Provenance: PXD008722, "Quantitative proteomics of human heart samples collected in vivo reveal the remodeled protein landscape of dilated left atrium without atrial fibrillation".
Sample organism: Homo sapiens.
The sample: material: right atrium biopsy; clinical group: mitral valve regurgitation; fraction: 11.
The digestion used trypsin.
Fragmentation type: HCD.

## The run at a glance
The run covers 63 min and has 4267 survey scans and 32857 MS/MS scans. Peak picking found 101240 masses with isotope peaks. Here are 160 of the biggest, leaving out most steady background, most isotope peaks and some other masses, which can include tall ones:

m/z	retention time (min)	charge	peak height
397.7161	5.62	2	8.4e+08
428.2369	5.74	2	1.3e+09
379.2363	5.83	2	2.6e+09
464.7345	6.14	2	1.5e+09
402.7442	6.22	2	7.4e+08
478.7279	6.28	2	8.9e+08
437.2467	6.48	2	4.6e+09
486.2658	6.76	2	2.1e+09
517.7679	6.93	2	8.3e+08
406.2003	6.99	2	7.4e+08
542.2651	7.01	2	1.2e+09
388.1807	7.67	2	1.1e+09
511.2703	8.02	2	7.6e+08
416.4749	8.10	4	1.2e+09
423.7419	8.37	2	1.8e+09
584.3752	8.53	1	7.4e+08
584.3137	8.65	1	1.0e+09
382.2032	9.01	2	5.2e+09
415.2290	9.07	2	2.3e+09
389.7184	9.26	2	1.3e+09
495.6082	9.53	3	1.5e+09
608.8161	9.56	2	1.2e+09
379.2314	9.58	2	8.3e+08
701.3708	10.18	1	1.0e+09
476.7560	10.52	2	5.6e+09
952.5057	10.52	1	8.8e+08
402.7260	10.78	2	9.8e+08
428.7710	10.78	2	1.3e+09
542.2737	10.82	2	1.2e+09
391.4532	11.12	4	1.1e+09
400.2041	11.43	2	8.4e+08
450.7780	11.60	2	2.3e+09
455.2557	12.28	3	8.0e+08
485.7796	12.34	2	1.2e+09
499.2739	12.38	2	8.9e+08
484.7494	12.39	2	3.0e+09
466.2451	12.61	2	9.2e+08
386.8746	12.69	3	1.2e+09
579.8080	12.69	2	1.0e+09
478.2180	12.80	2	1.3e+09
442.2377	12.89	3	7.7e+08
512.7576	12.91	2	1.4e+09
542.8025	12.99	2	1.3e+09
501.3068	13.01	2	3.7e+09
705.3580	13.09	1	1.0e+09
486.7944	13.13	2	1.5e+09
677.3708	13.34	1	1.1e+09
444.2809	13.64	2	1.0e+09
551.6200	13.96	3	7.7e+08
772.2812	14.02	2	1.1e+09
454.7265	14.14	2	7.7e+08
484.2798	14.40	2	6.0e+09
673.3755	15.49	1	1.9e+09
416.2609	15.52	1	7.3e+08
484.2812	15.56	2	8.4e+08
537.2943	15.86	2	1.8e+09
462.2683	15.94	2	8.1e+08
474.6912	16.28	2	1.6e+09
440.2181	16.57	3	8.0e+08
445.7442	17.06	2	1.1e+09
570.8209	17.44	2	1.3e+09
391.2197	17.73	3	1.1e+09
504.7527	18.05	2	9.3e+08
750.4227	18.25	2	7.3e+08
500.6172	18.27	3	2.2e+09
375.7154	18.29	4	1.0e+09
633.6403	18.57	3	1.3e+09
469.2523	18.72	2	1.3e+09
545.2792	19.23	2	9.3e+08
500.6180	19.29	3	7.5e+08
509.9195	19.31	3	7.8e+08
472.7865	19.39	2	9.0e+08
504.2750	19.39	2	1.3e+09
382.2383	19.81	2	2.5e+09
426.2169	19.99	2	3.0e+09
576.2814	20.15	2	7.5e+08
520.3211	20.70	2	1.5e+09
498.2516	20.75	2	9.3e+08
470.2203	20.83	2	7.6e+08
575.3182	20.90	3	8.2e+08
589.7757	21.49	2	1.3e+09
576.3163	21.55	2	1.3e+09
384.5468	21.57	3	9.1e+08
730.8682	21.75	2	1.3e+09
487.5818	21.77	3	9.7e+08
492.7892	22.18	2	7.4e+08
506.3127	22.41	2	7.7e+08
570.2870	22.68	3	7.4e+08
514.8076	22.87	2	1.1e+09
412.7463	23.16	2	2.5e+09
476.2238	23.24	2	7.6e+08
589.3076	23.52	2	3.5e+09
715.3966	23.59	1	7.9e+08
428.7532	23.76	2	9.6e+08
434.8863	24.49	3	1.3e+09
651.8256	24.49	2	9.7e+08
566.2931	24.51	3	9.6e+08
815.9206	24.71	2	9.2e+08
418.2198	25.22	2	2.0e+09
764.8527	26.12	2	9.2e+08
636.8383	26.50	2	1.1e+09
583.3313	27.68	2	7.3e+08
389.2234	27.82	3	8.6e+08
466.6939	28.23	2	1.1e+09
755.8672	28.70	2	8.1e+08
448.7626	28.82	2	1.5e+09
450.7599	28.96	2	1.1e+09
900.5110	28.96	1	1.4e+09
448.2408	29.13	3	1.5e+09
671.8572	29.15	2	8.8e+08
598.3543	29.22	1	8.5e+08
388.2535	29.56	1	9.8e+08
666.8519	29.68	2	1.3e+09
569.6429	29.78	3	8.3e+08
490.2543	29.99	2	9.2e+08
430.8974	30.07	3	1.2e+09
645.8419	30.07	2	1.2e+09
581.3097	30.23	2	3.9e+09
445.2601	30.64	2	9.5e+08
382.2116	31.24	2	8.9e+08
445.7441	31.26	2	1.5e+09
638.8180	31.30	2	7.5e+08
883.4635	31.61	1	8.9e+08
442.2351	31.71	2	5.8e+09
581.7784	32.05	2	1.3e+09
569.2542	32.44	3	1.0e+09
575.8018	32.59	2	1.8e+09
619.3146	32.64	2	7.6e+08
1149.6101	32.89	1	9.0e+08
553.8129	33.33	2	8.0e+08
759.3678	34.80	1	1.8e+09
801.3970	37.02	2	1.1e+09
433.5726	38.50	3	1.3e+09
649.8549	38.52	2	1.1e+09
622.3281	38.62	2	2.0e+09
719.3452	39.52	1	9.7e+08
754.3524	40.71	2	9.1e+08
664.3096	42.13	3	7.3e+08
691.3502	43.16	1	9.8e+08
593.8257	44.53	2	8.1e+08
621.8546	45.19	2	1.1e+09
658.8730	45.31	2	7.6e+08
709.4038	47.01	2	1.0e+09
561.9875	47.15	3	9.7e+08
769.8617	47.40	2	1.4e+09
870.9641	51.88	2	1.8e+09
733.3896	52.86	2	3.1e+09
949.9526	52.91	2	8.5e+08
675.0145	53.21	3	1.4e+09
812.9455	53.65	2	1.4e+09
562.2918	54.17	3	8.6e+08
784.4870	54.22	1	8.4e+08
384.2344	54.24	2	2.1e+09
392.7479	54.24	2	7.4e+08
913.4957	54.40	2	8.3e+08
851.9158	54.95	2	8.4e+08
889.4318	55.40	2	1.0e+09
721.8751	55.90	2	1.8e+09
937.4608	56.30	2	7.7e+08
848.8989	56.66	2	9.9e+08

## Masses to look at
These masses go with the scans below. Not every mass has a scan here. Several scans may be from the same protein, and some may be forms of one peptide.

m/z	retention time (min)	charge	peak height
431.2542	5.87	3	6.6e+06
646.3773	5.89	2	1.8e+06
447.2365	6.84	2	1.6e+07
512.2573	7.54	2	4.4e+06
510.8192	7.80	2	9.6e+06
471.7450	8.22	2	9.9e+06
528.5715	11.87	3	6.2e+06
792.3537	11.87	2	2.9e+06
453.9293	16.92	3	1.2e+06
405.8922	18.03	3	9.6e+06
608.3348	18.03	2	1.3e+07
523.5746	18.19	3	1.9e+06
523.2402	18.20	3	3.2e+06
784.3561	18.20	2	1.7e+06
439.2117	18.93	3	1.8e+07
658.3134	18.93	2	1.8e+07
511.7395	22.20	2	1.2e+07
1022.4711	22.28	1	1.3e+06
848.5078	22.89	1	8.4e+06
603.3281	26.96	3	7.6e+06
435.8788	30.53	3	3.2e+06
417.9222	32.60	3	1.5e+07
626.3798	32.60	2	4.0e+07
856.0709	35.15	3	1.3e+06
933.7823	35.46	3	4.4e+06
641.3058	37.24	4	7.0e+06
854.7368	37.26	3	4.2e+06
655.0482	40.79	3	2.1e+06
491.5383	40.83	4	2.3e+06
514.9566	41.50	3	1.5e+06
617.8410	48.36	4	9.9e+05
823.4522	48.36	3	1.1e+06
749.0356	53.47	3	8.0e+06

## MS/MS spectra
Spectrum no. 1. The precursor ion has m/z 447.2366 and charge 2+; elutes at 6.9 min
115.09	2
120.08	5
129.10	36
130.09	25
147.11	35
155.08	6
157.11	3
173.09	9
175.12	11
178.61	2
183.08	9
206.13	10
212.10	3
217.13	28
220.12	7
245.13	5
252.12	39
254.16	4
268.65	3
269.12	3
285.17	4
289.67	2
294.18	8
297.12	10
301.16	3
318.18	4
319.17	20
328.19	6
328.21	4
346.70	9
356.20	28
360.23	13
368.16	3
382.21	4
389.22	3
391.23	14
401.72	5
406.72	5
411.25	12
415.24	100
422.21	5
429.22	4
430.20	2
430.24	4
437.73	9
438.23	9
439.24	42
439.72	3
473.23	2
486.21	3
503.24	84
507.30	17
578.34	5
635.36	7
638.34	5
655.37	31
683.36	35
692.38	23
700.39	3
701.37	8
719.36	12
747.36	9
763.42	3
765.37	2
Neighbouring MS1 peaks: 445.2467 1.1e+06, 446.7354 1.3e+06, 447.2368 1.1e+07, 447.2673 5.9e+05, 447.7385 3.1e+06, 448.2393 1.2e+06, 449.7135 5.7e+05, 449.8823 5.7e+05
Assigned peaks: y1 +K (147.11) | y2 +F (294.18) | y3 +P (391.23) | b2 +RQ (285.17) | b3 +A (356.20) | b4 +M(+15.99) (503.24) | b4++ (252.12) | b6 +PF (747.36) | y1-H2O (129.10) | y1-NH3 (130.09) | b4-CH4SO (439.24) | b4-NH3 (486.21) | b6-CH4SO (683.36) | a3 (328.21) | a6 (719.36) | p-CH4SO++ (415.24) | p-H2O++ (438.23) | F immonium (120.08)
Ranking:
1. RQAM(+15.99)PFK, probable, 85%
Protein: Large ribosomal subunit protein eL14 (RPL14, P50914)
Apparently also in the isolation window: EAGGAFGKR, 2+, precursor 446.74. Ions: y1 (175.12) | y3 (360.23) | y4 (507.30) | y5 (578.34) | y6 (635.36) | y7 (692.38) | y8 (763.42)

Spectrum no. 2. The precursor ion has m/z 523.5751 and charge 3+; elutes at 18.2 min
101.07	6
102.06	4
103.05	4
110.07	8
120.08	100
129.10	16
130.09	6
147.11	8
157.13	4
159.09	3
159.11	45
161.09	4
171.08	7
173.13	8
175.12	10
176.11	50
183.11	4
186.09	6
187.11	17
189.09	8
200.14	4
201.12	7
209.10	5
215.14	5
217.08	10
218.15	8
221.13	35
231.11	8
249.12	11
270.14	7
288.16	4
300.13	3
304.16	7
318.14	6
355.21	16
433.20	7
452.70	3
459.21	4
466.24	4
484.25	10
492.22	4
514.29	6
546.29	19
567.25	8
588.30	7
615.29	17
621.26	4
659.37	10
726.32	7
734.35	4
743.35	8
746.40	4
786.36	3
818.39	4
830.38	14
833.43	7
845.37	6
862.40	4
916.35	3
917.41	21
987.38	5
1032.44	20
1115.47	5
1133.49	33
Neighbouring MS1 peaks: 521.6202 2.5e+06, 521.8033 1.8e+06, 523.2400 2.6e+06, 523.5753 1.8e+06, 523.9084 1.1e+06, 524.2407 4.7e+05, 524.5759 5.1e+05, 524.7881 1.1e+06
Assigned peaks: y1 +K (147.11) | y2 +A (218.15) | y3 +H (355.21) | y4 +E (484.25) | y5 +M (615.29) | y6 +Q (743.35) | y7 +S (830.38) | y8 +S (917.41) | y8++ (459.21) | y9 +D (1032.44) | y10 +T (1133.49) | y10++ (567.25) | b2 +FT (249.12) | y1-H2O (129.10) | y1-NH3 (130.09) | y2-H2O (200.14) | y2-NH3 (201.12) | y4-H2O (466.24) | y6-NH3 (726.32) | y10-H2O (1115.47) | b2-H2O (231.11) | b3-H2O (318.14) | a2 (221.13) | int. SV-CO (159.11) | int. TS-CO (161.09) | int. TS-H2O (171.08) | int. SV (187.11) | int. TS (189.09) | int. HA (209.10) | int. TD (217.08) | int. TSV-H2O (270.14) | int. TSV (288.16) | Q immonium (101.07) | E immonium (102.06) | H immonium (110.07) | F immonium (120.08)
Ranking:
1. FTSVTDSSQMEHAK with an M+1 precursor, confident, 99%
Protein: Nebulin-related-anchoring protein (NRAP, Q86VF7)

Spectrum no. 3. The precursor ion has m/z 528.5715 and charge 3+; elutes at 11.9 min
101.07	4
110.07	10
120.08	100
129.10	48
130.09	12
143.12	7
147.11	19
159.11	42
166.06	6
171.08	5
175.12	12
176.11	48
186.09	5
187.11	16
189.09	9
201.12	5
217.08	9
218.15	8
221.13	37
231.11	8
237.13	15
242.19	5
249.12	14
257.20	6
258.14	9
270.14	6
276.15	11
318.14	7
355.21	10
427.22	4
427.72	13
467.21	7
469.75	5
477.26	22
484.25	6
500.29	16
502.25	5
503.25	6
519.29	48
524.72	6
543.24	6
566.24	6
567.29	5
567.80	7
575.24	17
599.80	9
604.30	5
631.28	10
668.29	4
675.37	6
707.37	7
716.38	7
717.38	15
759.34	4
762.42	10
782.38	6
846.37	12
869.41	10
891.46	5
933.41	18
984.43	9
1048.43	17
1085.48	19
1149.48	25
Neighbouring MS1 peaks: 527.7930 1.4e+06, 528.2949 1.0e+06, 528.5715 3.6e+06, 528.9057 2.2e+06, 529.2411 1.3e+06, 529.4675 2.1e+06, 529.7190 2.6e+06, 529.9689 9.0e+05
Assigned peaks: y1 +K (147.11) | y2 +A (218.15) | y3 +H (355.21) | y4 +E (484.25) | y5 +M(+15.99) (631.28) | y6 +Q (759.34) | y7 +S (846.37) | y8 +S (933.41) | y8++ (467.21) | y9 +D (1048.43) | y9++ (524.72) | y10 +T (1149.48) | y10++ (575.24) | y12++ +SV (668.29) | b2 +FT (249.12) | y1-H2O (129.10) | y1-NH3 (130.09) | y2-NH3 (201.12) | y5-CH4SO (567.29) | y7-CH4SO (782.38) | y8-CH4SO (869.41) | y9-CH4SO (984.43) | y10-CH4SO (1085.48) | y10-CH4SO++ (543.24) | y10-H2O++ (566.24) | b2-H2O (231.11) | b3-H2O (318.14) | a2 (221.13) | int. SV-CO (159.11) | int. TS-H2O (171.08) | int. SV (187.11) | int. TS (189.09) | int. TD (217.08) | Q immonium (101.07) | H immonium (110.07) | F immonium (120.08)
Ranking:
1. FTSVTDSSQM(+15.99)EHAK, confident, 99%
Protein: Nebulin-related-anchoring protein (NRAP, Q86VF7)

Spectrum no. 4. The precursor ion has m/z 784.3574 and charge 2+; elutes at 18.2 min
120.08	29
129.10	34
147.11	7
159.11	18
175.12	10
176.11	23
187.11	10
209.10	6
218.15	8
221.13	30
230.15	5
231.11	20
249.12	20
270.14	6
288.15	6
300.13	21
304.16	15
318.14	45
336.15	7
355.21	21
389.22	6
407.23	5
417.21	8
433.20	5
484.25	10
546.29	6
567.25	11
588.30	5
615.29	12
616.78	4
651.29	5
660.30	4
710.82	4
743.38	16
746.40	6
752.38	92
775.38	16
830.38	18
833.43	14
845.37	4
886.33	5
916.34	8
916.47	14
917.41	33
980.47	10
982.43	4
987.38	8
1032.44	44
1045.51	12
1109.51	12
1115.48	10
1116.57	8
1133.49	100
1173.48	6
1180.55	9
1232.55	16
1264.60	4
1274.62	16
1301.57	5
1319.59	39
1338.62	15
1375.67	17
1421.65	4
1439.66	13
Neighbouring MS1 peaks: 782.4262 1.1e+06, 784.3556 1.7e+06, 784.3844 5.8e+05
Compared with scan 3, the neutral mass is about 15.99 Da lighter. The peaks in common include scan 3's b2, y1, y2, y3 and y4. Moved by the same mass: that scan's y5 to 615.29, y7 to 830.38, y8 to 917.41, y9 to 1032.44, y10 to 1133.49.
Assigned peaks: y1 +K (147.11) | y2 +A (218.15) | y3 +H (355.21) | y4 +E (484.25) | y5 +M (615.29) | y7 +SQ (830.38) | y8 +S (917.41) | y9 +D (1032.44) | y10 +T (1133.49) | y10++ (567.25) | y11 +V (1232.55) | y11++ (616.78) | y12 +S (1319.59) | y12++ (660.30) | y13++ +T (710.82) | b2 +FT (249.12) | b3 +S (336.15) | b6 +VTD (651.29) | y1-H2O (129.10) | y10-H2O (1115.48) | y12-H2O (1301.57) | b2-H2O (231.11) | b3-H2O (318.14) | b4-H2O (417.21) | a2 (221.13) | int. SV-CO (159.11) | int. SV (187.11) | int. HA (209.10) | int. TSV-H2O (270.14) | int. TSV (288.15) | F immonium (120.08)
Ranking:
1. FTSVTDSSQMEHAK, confident, 99%
Protein: Nebulin-related-anchoring protein (NRAP, Q86VF7)

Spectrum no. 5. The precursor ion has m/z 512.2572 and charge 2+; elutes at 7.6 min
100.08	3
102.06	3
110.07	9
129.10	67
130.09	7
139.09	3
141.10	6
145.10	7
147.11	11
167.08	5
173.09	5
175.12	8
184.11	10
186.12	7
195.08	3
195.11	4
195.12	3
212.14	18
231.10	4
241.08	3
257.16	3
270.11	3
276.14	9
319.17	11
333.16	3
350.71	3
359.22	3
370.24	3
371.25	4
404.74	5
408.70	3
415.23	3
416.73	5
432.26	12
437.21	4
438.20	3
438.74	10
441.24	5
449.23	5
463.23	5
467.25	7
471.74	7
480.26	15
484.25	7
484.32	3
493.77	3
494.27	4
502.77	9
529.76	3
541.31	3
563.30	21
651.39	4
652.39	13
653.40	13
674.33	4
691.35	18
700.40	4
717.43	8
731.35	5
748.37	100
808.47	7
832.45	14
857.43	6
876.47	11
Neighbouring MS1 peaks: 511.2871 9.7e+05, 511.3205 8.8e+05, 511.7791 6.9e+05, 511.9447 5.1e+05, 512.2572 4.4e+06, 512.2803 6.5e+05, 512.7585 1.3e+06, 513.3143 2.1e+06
Assigned peaks: y1 +R (175.12) | y3 +GS (319.17) | y4 +L (432.26) | y5 +M (563.30) | y6 +Q (691.35) | y7 +G (748.37) | y8 +K (876.47) | y8++ (438.74) | b2 +M(+15.99)K (276.14) | b3 +G (333.16) | y4-NH3 (415.23) | y6-NH3 (674.33) | y7-NH3 (731.35) | b2-CH4SO (212.14) | p-CH4SO++ (480.26)
Ranking:
1. M(+15.99)KGQMLGSR, confident, 99%
Protein: Nebulin-related-anchoring protein (NRAP, Q86VF7)

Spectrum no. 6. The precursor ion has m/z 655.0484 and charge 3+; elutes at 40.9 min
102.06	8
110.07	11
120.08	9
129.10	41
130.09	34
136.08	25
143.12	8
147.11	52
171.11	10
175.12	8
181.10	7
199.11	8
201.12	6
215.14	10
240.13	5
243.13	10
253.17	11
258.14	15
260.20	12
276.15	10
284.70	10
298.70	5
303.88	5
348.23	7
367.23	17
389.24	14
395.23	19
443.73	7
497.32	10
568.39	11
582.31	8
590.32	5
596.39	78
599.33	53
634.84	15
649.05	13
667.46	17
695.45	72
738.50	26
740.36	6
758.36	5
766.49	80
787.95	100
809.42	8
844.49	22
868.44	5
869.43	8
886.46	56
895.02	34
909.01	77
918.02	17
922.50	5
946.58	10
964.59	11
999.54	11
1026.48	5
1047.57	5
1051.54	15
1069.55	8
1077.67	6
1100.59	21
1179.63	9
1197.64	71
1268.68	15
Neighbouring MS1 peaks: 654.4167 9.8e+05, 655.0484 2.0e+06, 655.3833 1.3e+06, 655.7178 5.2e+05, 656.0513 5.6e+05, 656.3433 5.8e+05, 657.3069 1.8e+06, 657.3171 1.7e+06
Assigned peaks: y1 +K (147.11) | y2 +E (276.15) | y3 +L (389.24) | y7 (886.46) | y7++ (443.73) | y8 +L (999.54) | y9 +T (1100.59) | y10 +P (1197.64) | y10++ (599.33) | y11 +A (1268.68) | y11++ (634.84) | b5 (497.32) | b6 +V (596.39) | b6++ (298.70) | b7 +V (695.45) | b7++ (348.23) | b8 +A (766.49) | b10 +PT (964.59) | b11 +L (1077.67) | b15++ (787.95) | b16++ +L (844.49) | b17++ +E (909.01) | y1-H2O (129.10) | y1-NH3 (130.09) | y2-H2O (258.14) | y7-H2O (868.44) | y7-NH3 (869.43) | y10-H2O (1179.63) | y10-H2O++ (590.32) | b2-NH3 (253.17) | b10-H2O (946.58) | a6 (568.39) | a8 (738.50) | p-H2O+++ (649.05) | int. VA-CO (143.12) | int. VA (171.11) | int. PT-H2O (181.10) | int. PT (199.11) | int. TL (215.14) | int. LE (243.13) | int. VVAP (367.23) | int. PREDLE (740.36) | E immonium (102.06)
Ranking:
1. LRVAGVVAPTLPREDLEK, confident, 99%
Protein: ATP-dependent DNA helicase Q1 (RECQL, P46063)

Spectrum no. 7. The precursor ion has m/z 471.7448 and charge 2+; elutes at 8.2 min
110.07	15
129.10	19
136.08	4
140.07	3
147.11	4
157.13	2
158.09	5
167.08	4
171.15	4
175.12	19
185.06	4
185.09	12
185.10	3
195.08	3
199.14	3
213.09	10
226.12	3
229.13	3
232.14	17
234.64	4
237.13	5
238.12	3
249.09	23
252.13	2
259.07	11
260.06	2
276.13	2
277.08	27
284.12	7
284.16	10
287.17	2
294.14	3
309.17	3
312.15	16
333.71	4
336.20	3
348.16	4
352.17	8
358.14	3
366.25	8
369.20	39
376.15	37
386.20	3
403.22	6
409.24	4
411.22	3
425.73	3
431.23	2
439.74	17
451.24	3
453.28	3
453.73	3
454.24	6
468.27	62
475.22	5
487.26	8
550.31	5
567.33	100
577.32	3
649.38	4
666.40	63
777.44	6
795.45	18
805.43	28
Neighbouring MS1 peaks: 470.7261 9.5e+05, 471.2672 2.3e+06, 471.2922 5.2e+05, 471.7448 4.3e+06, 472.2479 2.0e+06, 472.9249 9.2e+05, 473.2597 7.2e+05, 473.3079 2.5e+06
Assigned peaks: y1 +R (175.12) | y2 +G (232.14) | y3 +H (369.20) | y4 +V (468.27) | y4++ (234.64) | y5 +V (567.33) | y6 +V (666.40) | y6++ (333.71) | y7 +E (795.45) | b2 +M(+15.99)E (277.08) | b3 +V (376.15) | b4 +V (475.22) | y1-NH3 (158.09) | y3-NH3 (352.17) | y4-NH3 (451.24) | y5-NH3 (550.31) | y6-NH3 (649.38) | y7-H2O (777.44) | b2-CH4SO (213.09) | b2-H2O (259.07) | b3-CH4SO (312.15) | b3-H2O (358.14) | b4-CH4SO (411.22) | a2 (249.09) | a3 (348.16) | p-CH4SO++ (439.74) | int. VV-CO (171.15) | int. VV (199.14) | int. VH (237.13) | int. VVH (336.20) | H immonium (110.07)
Ranking:
1. M(+15.99)EVVVHGR, confident, 99%
Protein: Gamma-interferon-inducible protein 16 (IFI16, Q16666)

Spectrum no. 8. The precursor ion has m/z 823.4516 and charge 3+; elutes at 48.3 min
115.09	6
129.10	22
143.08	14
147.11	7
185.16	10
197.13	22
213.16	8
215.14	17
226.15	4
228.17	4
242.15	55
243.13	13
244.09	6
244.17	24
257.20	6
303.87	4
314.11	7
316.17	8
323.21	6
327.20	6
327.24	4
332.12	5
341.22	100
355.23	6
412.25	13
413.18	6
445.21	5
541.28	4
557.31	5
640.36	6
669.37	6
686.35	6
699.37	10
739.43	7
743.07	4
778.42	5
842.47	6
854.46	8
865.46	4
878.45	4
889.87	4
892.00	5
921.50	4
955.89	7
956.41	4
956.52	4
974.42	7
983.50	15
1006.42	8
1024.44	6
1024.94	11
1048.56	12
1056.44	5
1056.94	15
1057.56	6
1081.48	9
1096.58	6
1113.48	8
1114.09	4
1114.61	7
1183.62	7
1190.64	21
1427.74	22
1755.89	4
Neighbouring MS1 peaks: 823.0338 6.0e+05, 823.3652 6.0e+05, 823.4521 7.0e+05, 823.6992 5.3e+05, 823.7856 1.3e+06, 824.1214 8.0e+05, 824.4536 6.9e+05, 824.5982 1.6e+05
Assigned peaks: y1 +K (147.11) | y2 +P (244.17) | y3 +P (341.22) | y4 +A (412.25) | y6 +EV (640.36) | y7 +V (739.43) | y8 +D (854.46) | y9 +E (983.50) | y10 +I (1096.58) | y11 +S (1183.62) | y13 +PF (1427.74) | y14++ +K (778.42) | y15++ +K (842.47) | y16++ +V (892.00) | y17++ +E (956.52) | y18++ +W(+15.99) (1057.56) | y19+++ +L (743.07) | b2 +AA (143.08) | b3 +V (242.15) | b4 +L (355.23) | b5 +W(+15.99) (557.31) | b6 +E (686.35) | b15++ (865.46) | y1-H2O (129.10) | y2-H2O (226.15) | y3-H2O (323.21) | y18-H2O++ (1048.56) | y21-NH3++ (1190.64) | a2 (115.09) | a4 (327.24) | int. VL-CO (185.16) | int. VL (213.16) | int. IE-CO (215.14) | int. VK (228.17) | int. IE (243.13) | int. KK (257.20) | int. W(+15.99)E-H2O (314.11) | int. LW(+15.99) (316.17) | int. W(+15.99)E (332.12) | int. LW(+15.99)E (445.21)
Ranking:
1. AAVLW(+15.99)EVKKPFSIEDVEVAPPK, probable, 90%
Protein: All-trans-retinol dehydrogenase [NAD(+)] ADH1B (ADH1B, P00325)

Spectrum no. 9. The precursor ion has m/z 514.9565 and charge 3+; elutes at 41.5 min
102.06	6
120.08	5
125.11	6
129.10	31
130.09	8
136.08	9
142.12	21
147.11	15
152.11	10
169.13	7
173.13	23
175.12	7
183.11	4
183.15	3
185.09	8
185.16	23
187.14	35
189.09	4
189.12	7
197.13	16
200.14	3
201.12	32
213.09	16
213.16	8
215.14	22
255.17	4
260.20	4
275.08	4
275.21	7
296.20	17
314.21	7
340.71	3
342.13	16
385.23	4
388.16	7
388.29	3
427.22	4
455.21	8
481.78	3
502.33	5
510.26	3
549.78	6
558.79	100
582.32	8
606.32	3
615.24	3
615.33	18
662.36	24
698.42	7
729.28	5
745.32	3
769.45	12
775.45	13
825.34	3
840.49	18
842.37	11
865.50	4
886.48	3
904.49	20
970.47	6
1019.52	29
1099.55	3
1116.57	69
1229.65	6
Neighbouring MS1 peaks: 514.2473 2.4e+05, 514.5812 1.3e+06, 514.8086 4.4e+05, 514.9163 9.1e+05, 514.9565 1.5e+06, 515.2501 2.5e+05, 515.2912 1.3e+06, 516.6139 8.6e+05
Assigned peaks: y1 +K (147.11) | y2 +K (275.21) | y3 +L (388.29) | y4 +N (502.33) | y5 +C(+57.02) (662.36) | y6 +I (775.45) | y7 +E (904.49) | y8 +D (1019.52) | y8++ (510.26) | y9 +P (1116.57) | y9++ (558.79) | y10 +L (1229.65) | y10++ (615.33) | b2 +LT (215.14) | b3 +V (314.21) | y1-H2O (129.10) | y1-NH3 (130.09) | y7-H2O (886.48) | y9-NH3 (1099.55) | y9-H2O++ (549.78) | y10-H2O++ (606.32) | b2-H2O (197.13) | b3-H2O (296.20) | a2 (187.14) | int. TV-CO (173.13) | int. TV-H2O (183.11) | int. PD-CO (185.09) | int. VL-CO (185.16) | int. TV (201.12) | int. PD (213.09) | int. VL (213.16) | int. C(+57.02)N (275.08) | int. PDE (342.13) | int. IC(+57.02)N (388.16) | int. LPDE (455.21) | int. PDEIC(+57.02) (615.24) | int. PDEIC(+57.02)N (729.28) | E immonium (102.06)
Ranking:
1. LTVLPDEIC(+57.02)NLKK, confident, 99%
Protein: Leucine-rich repeat-containing protein 57 (LRRC57, Q8N9N7)

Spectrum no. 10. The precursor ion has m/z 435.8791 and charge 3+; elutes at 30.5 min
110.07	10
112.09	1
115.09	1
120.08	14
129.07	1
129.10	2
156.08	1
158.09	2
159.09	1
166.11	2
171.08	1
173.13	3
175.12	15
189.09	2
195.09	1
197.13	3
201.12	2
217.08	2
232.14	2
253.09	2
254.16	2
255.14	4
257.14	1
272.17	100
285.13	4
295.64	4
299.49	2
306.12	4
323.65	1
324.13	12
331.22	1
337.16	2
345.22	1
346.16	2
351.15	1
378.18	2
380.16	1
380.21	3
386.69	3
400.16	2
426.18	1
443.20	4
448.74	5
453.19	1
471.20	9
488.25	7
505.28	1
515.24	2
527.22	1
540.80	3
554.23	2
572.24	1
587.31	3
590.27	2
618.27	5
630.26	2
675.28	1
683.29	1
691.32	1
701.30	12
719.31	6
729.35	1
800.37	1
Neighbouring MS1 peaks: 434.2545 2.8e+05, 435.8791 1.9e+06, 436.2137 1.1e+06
Assigned peaks: y1 +R (175.12) | y2 +P (272.17) | y4 +TD (488.25) | y5 +V (587.31) | b3 +AN(+0.98)H (324.13) | b4 +F (471.20) | b5 +F (618.27) | b6 +T (719.31) | y1-NH3 (158.09) | y2-H2O (254.16) | y2-NH3 (255.14) | b3-H2O (306.12) | b4-H2O (453.19) | b6-H2O (701.30) | b6-H2O++ (351.15) | b7-H2O (800.37) | a4 (443.20) | a5 (590.27) | a6 (691.32) | int. TV-CO (173.13) | int. TD-CO (189.09) | int. TV (201.12) | int. TD (217.08) | int. N(+0.98)H (253.09) | int. HF-CO (257.14) | int. HF (285.13) | int. N(+0.98)HF (400.16) | H immonium (110.07) | R-NH3 immonium (112.09) | F immonium (120.08)
Ranking:
1. AN(+0.98)HFFTVTDPR, probable, 95%
Protein: Sideroflexin-1 (SFXN1, Q9H9B4)

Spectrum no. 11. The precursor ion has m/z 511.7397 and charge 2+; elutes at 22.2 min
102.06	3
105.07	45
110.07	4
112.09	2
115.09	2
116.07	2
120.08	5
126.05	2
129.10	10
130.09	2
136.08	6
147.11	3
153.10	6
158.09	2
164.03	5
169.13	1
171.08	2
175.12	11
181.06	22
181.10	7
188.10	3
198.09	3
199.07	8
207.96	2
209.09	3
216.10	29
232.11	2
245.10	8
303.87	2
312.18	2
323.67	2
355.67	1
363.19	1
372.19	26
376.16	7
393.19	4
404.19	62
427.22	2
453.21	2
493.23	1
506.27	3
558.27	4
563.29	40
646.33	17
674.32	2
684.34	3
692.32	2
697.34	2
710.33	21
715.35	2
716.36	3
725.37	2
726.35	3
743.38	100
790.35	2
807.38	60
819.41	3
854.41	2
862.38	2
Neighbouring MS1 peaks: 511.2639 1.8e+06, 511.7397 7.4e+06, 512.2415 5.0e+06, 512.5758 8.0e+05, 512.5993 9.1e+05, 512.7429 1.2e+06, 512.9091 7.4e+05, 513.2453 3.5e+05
Assigned peaks: y1 +R (175.12) | y2 +W(+31.99) (393.19) | y3 +L (506.27) | y4 +G (563.29) | y5 +M(+15.99) (710.33) | y5++ (355.67) | y6 +P (807.38) | y6++ (404.19) | b2 +SQ (216.10) | y1-NH3 (158.09) | y2-NH3 (376.16) | y5-CH4SO (646.33) | y5-CH4SO++ (323.67) | y6-CH4SO (743.38) | y6-NH3 (790.35) | y6-CH4SO++ (372.19) | b2-H2O (198.09) | b2-NH3 (199.07) | a2 (188.10) | int. PM(+15.99) (245.10) | R-NH3 immonium (112.09)
Ranking:
1. SQPM(+15.99)GLW(+31.99)R, probable, 90%
Protein: Zinc-alpha-2-glycoprotein (AZGP1, P25311)

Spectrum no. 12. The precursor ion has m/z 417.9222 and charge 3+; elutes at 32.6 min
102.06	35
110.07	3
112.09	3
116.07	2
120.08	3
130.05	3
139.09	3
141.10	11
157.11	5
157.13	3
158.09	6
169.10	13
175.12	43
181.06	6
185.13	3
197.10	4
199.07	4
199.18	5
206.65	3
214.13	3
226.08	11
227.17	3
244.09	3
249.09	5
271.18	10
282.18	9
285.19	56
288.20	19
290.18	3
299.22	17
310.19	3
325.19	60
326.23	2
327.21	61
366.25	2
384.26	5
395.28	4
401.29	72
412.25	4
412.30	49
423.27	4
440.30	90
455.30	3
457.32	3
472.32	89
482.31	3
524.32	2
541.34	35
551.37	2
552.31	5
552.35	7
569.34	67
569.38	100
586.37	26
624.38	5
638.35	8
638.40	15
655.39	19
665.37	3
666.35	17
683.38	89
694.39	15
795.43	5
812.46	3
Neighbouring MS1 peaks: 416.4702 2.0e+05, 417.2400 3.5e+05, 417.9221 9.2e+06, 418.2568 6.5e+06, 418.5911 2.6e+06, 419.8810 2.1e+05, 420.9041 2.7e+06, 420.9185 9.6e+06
Assigned peaks: y1 +R (175.12) | y2 +L (288.20) | y3 +L (401.29) | y4 +A (472.32) | y5 +P (569.38) | y5++ (285.19) | y7 +EN (812.46) | b2 +RG (214.13) | b3 +L (327.21) | b4 +I (440.30) | b5 +E (569.34) | b6 +N (683.38) | y1-H2O (157.11) | y1-NH3 (158.09) | y2-NH3 (271.18) | y3-NH3 (384.26) | y4-NH3 (455.30) | y5-NH3 (552.35) | y7-NH3 (795.43) | b2-NH3 (197.10) | b3-NH3 (310.19) | b4-NH3 (423.27) | b6-H2O (665.37) | b6-NH3 (666.35) | a3 (299.22) | a4 (412.30) | a5 (541.34) | a6 (655.39) | p-NH3+++ (412.25) | int. PA-CO (141.10) | int. AL-CO (157.13) | int. PA (169.10) | int. AL (185.13) | int. LI-CO (199.18) | int. EN-H2O (226.08) | int. LI (227.17) | int. EN (244.09) | int. PAL (282.18) | E immonium (102.06) | R-NH3 immonium (112.09)
Ranking:
1. RGLIENPALLR, confident, 99%
Protein: NADH dehydrogenase [ubiquinone] 1 beta subcomplex subunit 4 (NDUFB4, O95168)

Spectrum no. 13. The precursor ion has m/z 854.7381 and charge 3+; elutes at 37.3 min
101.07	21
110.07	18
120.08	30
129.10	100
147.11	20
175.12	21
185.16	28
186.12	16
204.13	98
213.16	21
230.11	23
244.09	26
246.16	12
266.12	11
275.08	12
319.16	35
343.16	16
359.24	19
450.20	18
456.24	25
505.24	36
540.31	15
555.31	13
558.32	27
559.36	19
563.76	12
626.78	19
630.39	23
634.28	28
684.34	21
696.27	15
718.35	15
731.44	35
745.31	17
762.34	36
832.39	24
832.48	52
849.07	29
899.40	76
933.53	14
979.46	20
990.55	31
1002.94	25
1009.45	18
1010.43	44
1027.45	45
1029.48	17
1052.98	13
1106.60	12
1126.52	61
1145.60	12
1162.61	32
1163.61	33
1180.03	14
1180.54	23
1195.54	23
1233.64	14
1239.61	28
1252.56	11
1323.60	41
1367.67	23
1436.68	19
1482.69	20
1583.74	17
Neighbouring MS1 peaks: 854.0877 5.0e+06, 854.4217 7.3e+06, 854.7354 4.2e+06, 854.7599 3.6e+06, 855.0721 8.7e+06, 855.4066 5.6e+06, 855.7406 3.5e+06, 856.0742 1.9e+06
Assigned peaks: y1 +K (147.11) | y2 +G (204.13) | y3 +D (319.16) | y4 +W (505.24) | y5 +E (634.28) | y6 +Q (762.34) | y7 +H (899.40) | y7++ (450.20) | y8 +Q (1027.45) | y9 +V (1126.52) | y9++ (563.76) | y10 +L (1239.61) | y12 +GA (1367.67) | y12++ (684.34) | y13 +D (1482.69) | y14 +T (1583.74) | y17++ +C(+57.02)NF (1002.94) | b5 (558.32) | b6 +C(+57.02) (718.35) | b7 +N (832.39) | b8 +F (979.46) | b10 +TD (1195.54) | b11 +G (1252.56) | b11++ (626.78) | b12 +A (1323.60) | b13 +L (1436.68) | b18++ (1029.48) | b20++ +WD (1180.03) | y1-H2O (129.10) | y2-H2O (186.12) | y6-NH3 (745.31) | y8-H2O (1009.45) | y8-NH3 (1010.43) | b5-H2O (540.31) | p-NH3+++ (849.07) | int. LV-CO (185.16) | int. LV (213.16) | int. TQ (230.11) | int. DGA (244.09) | int. QH (266.12) | int. C(+57.02)N (275.08) | Q immonium (101.07) | H immonium (110.07) | F immonium (120.08) | b20++ 13C (1180.54)
Ranking:
1. KTQTVC(+57.02)NFTDGALVQHQEWDGK, confident, 99%
Protein: Fatty acid-binding protein 5 (FABP5, Q01469)

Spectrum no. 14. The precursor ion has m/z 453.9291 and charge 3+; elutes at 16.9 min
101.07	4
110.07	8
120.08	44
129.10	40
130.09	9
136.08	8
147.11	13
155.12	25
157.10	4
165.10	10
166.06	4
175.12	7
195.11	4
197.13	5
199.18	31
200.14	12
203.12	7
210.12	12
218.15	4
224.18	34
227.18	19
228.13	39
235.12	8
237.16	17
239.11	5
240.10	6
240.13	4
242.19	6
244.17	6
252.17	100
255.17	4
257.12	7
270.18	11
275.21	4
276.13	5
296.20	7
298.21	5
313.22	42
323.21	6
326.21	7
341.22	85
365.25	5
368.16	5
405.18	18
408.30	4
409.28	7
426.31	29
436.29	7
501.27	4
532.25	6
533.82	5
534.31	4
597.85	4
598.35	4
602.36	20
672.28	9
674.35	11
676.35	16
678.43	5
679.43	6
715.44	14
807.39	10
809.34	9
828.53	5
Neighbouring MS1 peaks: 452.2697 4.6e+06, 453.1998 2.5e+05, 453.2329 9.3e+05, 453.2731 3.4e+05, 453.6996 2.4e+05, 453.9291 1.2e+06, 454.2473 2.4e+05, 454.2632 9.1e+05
Assigned peaks: y1 +K (147.11) | y2 +K (275.21) | y5 +AQQ (602.36) | y6 +L (715.44) | y7 +I (828.53) | b2 +FQ (276.13) | b4 +QQ (532.25) | y1-H2O (129.10) | y1-NH3 (130.09) | y9-NH3++ (534.31) | y10-NH3++ (598.35) | Q immonium (101.07) | F immonium (120.08)
Ranking:
1. FQQQILAQQKK, probable, 90%
Protein: Serine/threonine-protein kinase TAO3 (TAOK3, Q9H2K8)

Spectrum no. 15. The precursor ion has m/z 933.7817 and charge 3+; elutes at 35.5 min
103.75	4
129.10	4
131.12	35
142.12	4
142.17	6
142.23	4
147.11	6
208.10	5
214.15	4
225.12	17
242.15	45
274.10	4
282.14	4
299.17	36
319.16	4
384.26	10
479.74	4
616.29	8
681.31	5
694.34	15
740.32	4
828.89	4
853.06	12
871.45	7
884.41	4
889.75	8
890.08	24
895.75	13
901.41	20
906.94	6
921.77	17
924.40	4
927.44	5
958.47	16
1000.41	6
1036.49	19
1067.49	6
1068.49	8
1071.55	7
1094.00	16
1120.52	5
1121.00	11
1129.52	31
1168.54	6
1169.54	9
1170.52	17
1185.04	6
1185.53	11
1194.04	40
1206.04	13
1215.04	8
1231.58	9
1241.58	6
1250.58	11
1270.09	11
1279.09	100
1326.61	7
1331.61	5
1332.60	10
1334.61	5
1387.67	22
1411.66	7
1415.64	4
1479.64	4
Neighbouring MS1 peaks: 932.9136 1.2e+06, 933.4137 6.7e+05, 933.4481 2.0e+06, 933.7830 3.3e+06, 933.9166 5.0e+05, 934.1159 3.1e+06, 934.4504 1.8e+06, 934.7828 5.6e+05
Assigned peaks: y1 +K (147.11) | y3 +GD (319.16) | y10 (958.47) | y10++ (479.74) | y11 +L (1071.55) | y12 +C(+57.02) (1231.58) | y12++ (616.29) | y14 +GV (1387.67) | y14++ (694.34) | y17++ +GPD (828.89) | y18++ +R (906.94) | y20++ +C(+57.02)V (1036.49) | y21++ +D (1094.00) | y22++ +A (1129.52) | y23++ +E (1194.04) | y24++ +L (1250.58) | y25++ +G (1279.09) | y25+++ (853.06) | y26+++ +Q (895.75) | b2 +LQ (242.15) | b3 +G (299.17) | b13 (1411.66) | b26++ (1326.61) | y1-H2O (129.10) | y22-H2O++ (1120.52) | y22-NH3++ (1121.00) | y23-H2O++ (1185.04) | y23-NH3++ (1185.53) | y24-H2O++ (1241.58) | y25-H2O++ (1270.09) | y26-NH3++ (1334.61) | b2-NH3 (225.12) | b3-NH3 (282.14) | a2 (214.15) | p-H2O+++ (927.44)
Ranking:
1. LQGLEADC(+57.02)VRGPDGVC(+57.02)LSGGRGPQGDK with an M+1 precursor, confident, 99%
Protein: Pre-B-cell leukemia transcription factor-interacting protein 1 (PBXIP1, Q96AQ6)

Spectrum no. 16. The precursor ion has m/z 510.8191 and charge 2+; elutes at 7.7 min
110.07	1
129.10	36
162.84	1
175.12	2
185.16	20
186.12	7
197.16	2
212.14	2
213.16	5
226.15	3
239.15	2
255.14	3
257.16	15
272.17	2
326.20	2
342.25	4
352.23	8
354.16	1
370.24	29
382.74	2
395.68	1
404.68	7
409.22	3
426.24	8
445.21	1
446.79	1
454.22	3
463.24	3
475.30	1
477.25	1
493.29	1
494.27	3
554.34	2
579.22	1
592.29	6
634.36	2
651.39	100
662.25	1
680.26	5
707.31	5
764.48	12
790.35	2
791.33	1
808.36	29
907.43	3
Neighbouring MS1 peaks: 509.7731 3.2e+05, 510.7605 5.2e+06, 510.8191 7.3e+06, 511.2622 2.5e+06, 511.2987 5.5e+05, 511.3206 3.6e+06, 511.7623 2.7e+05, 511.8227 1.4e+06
Assigned peaks: y1 +R (175.12) | y2 +P (272.17) | y4 +PG (426.24) | y5 +K (554.34) | y6 +P (651.39) | y6++ (326.20) | y7 +I (764.48) | y7++ (382.74) | y8++ +K (446.79) | y9++ +G (475.30) | b3 +AGK (257.16) | b4 +I (370.24) | y2-NH3 (255.14) | y4-NH3 (409.22) | y6-NH3 (634.36) | b3-H2O (239.15) | b4-H2O (352.23) | a4 (342.25) | int. GK (186.12) | int. PK (226.15)
Ranking:
1. AGKIPKPGPR, confident, 99%
Protein: NADH dehydrogenase [ubiquinone] flavoprotein 2, mitochondrial (NDUFV2, P19404)
Apparently also in the isolation window: LVTDEC(+57.02)RK, 2+, precursor 510.76. Ions: b2 (213.16) | y3 (463.24) | y4 (592.29) | y5 (707.31) | y6 (808.36) | y7 (907.43)

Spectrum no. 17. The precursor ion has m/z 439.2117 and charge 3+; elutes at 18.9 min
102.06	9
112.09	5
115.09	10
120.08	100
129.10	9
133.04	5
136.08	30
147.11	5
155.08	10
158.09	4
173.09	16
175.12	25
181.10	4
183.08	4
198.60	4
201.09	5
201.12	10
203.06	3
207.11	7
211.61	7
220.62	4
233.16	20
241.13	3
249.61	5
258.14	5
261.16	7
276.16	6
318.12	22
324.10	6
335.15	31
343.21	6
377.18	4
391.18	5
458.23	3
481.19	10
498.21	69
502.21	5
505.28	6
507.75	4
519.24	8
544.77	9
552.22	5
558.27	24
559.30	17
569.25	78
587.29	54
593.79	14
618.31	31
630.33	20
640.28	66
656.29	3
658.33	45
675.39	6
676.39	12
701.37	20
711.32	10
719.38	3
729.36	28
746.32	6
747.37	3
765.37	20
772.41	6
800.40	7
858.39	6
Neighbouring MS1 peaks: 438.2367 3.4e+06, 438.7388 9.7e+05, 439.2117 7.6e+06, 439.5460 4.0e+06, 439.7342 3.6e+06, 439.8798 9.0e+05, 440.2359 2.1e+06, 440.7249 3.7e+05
Assigned peaks: y1 +R (175.12) | y2 +C(+57.02) (335.15) | y3 +Y (498.21) | y3++ (249.61) | y4 +A (569.25) | y5 +A (640.28) | y6 +A (711.32) | y7 +F (858.39) | y8++ +R (507.75) | y9++ +T (558.27) | y10++ +A (593.79) | b2 +EA (201.09) | b4 +TR (458.23) | b7 +FAA (747.37) | y1-NH3 (158.09) | y2-NH3 (318.12) | y3-NH3 (481.19) | y4-NH3 (552.22) | b2-H2O (183.08) | b4-H2O++ (220.62) | b5-H2O (587.29) | b6-H2O (658.33) | b7-H2O (729.36) | b8-H2O (800.40) | a1 (102.06) | a2 (173.09) | a7 (719.38) | int. YC(+57.02) (324.10) | R-NH3 immonium (112.09) | F immonium (120.08) | C(cam) immonium (133.04) | Y immonium (136.08)
Ranking:
1. EATRFAAAYC(+57.02)R, confident, 99%
Protein: Pyruvate dehydrogenase E1 component subunit alpha, somatic form, mitochondrial (PDHA1, P08559)

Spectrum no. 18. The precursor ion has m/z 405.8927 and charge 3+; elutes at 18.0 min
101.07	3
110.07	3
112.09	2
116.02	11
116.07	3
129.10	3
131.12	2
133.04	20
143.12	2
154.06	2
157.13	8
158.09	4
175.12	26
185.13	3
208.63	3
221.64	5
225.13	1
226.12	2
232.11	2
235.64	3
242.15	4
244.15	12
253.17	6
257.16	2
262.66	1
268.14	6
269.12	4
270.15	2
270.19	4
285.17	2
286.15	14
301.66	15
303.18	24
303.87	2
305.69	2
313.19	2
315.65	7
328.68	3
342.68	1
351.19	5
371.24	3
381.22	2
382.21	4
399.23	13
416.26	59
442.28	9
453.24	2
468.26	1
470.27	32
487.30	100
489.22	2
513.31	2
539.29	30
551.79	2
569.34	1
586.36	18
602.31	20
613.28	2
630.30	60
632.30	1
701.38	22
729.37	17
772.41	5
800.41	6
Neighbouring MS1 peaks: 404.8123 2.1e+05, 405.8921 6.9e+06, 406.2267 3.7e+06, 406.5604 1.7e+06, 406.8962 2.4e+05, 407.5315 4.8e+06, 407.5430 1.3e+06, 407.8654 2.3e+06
Assigned peaks: y1 +R (175.12) | y2 +Q (303.18) | y3 +L (416.26) | y3++ (208.63) | y4 +A (487.30) | y4++ (244.15) | y5 +V (586.36) | y9++ (551.79) | b2 +LR (270.19) | b3 +E (399.23) | b4 +A (470.27) | b4++ (235.64) | b5 +C(+57.02) (630.30) | b5++ (315.65) | b6 +V (729.37) | b7 +A (800.41) | y1-NH3 (158.09) | y2-H2O (285.17) | y2-NH3 (286.15) | y5-NH3 (569.34) | b2-NH3 (253.17) | b3-H2O (381.22) | b3-NH3 (382.21) | b4-NH3 (453.24) | b5-NH3 (613.28) | a3 (371.24) | a4 (442.28) | a5 (602.31) | a6 (701.38) | a7 (772.41) | int. AL-CO (157.13) | int. AL (185.13) | int. LQ (242.15) | int. ALQ (313.19) | Q immonium (101.07) | R-NH3 immonium (112.09) | C(cam) immonium (133.04)
Ranking:
1. LREAC(+57.02)VALQR, confident, 99%
Protein: KN motif and ankyrin repeat domain-containing protein 3 (KANK3, Q6NY19)

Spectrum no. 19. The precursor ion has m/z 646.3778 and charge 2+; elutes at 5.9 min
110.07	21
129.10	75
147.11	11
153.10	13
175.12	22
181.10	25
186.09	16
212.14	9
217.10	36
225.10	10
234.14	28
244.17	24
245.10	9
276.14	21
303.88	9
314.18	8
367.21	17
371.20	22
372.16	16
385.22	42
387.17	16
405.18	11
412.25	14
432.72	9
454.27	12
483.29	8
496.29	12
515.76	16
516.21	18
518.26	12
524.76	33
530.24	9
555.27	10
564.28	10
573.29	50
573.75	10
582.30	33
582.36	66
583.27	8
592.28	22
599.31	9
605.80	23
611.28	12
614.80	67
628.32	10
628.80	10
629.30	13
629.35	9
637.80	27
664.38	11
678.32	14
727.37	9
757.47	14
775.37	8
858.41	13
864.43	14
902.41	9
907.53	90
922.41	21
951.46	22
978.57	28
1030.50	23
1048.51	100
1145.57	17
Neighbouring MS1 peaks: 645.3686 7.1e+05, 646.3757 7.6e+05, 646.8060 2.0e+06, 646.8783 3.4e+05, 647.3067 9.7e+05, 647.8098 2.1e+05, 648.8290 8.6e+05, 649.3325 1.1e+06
Assigned peaks: y1 +K (147.11) | y2 +P (244.17) | y4 +PA (412.25) | y5 +A (483.29) | y9 (907.53) | y9++ (454.27) | y10 +A (978.57) | b2 +GQ (186.09) | b3 +K (314.18) | b4 +A (385.22) | y1-H2O (129.10) | b4-H2O (367.21)
Ranking:
1. GQKAPAQKAPAPK, confident, 99%
Protein: Large ribosomal subunit protein eL14 (RPL14, P50914)
Apparently also in the isolation window: M(+15.99)PPSHQLDHSK, 2+, precursor 646.81. Ions: y2 (234.14) | b2 (245.10) | y3 (371.20) | y5 (599.31) | y6 (727.37) | y7 (864.43) | b8 (922.41) | y8 (951.46) | y9 (1048.51) | y10 (1145.57)

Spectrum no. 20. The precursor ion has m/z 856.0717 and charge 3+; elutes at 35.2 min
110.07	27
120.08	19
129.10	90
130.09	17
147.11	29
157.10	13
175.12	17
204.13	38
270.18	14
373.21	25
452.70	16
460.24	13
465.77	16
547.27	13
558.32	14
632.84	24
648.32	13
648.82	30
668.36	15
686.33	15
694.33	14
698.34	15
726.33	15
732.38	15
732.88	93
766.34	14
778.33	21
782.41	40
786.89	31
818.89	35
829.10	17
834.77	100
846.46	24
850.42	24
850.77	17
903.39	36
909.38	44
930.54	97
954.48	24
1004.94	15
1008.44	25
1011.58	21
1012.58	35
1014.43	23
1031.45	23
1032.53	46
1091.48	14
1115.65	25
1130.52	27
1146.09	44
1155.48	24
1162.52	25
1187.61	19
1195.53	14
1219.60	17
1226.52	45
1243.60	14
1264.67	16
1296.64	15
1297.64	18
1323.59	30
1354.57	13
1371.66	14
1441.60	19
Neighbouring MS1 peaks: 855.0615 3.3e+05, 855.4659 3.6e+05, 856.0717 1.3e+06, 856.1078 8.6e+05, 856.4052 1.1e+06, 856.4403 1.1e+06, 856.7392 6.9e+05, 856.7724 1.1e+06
Assigned peaks: y1 +K (147.11) | y2 +G (204.13) | y6 (766.34) | y7 +H (903.39) | y8 +Q (1031.45) | y9 +V (1130.52) | y10 +L (1243.60) | y12 +GA (1371.66) | y12++ (686.33) | y17++ (1004.94) | b5 (558.32) | b10 (1195.53) | b12 +GA (1323.59) | y1-H2O (129.10) | y1-NH3 (130.09) | y8-NH3 (1014.43) | y11-H2O (1296.64) | y11-H2O++ (648.82) | H immonium (110.07) | F immonium (120.08) | y11-H2O 13C (1297.64)
Ranking:
1. KTQTVC(+57.02)NFTDGALVQHQEW(+3.99)DGK, unlikely, 35%
Protein: Fatty acid-binding protein 5 (FABP5, Q01469), if the peptide is right

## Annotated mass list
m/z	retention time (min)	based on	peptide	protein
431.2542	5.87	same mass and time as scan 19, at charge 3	GQKAPAQKAPAPK	RPL14
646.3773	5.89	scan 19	GQKAPAQKAPAPK	RPL14
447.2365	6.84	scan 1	RQAM(+15.99)PFK	RPL14
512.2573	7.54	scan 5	M(+15.99)KGQMLGSR	NRAP
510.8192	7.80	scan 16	AGKIPKPGPR	NDUFV2
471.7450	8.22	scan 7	M(+15.99)EVVVHGR	IFI16
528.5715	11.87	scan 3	FTSVTDSSQM(+15.99)EHAK	NRAP
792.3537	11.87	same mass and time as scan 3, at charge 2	FTSVTDSSQM(+15.99)EHAK	NRAP
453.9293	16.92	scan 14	FQQQILAQQKK	TAOK3
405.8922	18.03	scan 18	LREAC(+57.02)VALQR	KANK3
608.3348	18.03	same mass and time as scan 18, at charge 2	LREAC(+57.02)VALQR	KANK3
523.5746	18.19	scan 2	FTSVTDSSQMEHAK with an M+1 precursor	NRAP
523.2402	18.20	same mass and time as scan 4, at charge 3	FTSVTDSSQMEHAK	NRAP
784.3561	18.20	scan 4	FTSVTDSSQMEHAK	NRAP
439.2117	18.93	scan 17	EATRFAAAYC(+57.02)R	PDHA1
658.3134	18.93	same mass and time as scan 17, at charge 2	EATRFAAAYC(+57.02)R	PDHA1
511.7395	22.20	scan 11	SQPM(+15.99)GLW(+31.99)R	AZGP1
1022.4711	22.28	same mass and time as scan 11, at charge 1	SQPM(+15.99)GLW(+31.99)R	AZGP1
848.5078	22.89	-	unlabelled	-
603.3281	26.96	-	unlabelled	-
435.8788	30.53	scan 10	AN(+0.98)HFFTVTDPR	SFXN1
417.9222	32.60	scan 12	RGLIENPALLR	NDUFB4
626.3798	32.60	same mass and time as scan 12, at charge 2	RGLIENPALLR	NDUFB4
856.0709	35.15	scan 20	KTQTVC(+57.02)NFTDGALVQHQEW(+3.99)DGK (only a guess)	FABP5, if the peptide is right
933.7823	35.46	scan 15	LQGLEADC(+57.02)VRGPDGVC(+57.02)LSGGRGPQGDK with an M+1 precursor	PBXIP1
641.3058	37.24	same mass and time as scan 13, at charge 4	KTQTVC(+57.02)NFTDGALVQHQEWDGK	FABP5
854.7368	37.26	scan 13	KTQTVC(+57.02)NFTDGALVQHQEWDGK	FABP5
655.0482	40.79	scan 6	LRVAGVVAPTLPREDLEK	RECQL
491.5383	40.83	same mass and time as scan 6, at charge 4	LRVAGVVAPTLPREDLEK	RECQL
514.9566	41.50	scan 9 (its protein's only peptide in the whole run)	LTVLPDEIC(+57.02)NLKK	LRRC57 (rests on one peptide)
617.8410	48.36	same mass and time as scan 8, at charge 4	AAVLW(+15.99)EVKKPFSIEDVEVAPPK	ADH1B
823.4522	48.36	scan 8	AAVLW(+15.99)EVKKPFSIEDVEVAPPK	ADH1B
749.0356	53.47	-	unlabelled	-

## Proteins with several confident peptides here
- Scans 1 and 19: 2 peptides of Large ribosomal subunit protein eL14 (RPL14, P50914). These scans cover residues 47-53 and 197-209 of its 215 residues.
- Scans 2, 3, 4 and 5: 2 peptides of Nebulin-related-anchoring protein (NRAP, Q86VF7). These scans cover residues 727-740 and 1072-1080 of its 1730 residues.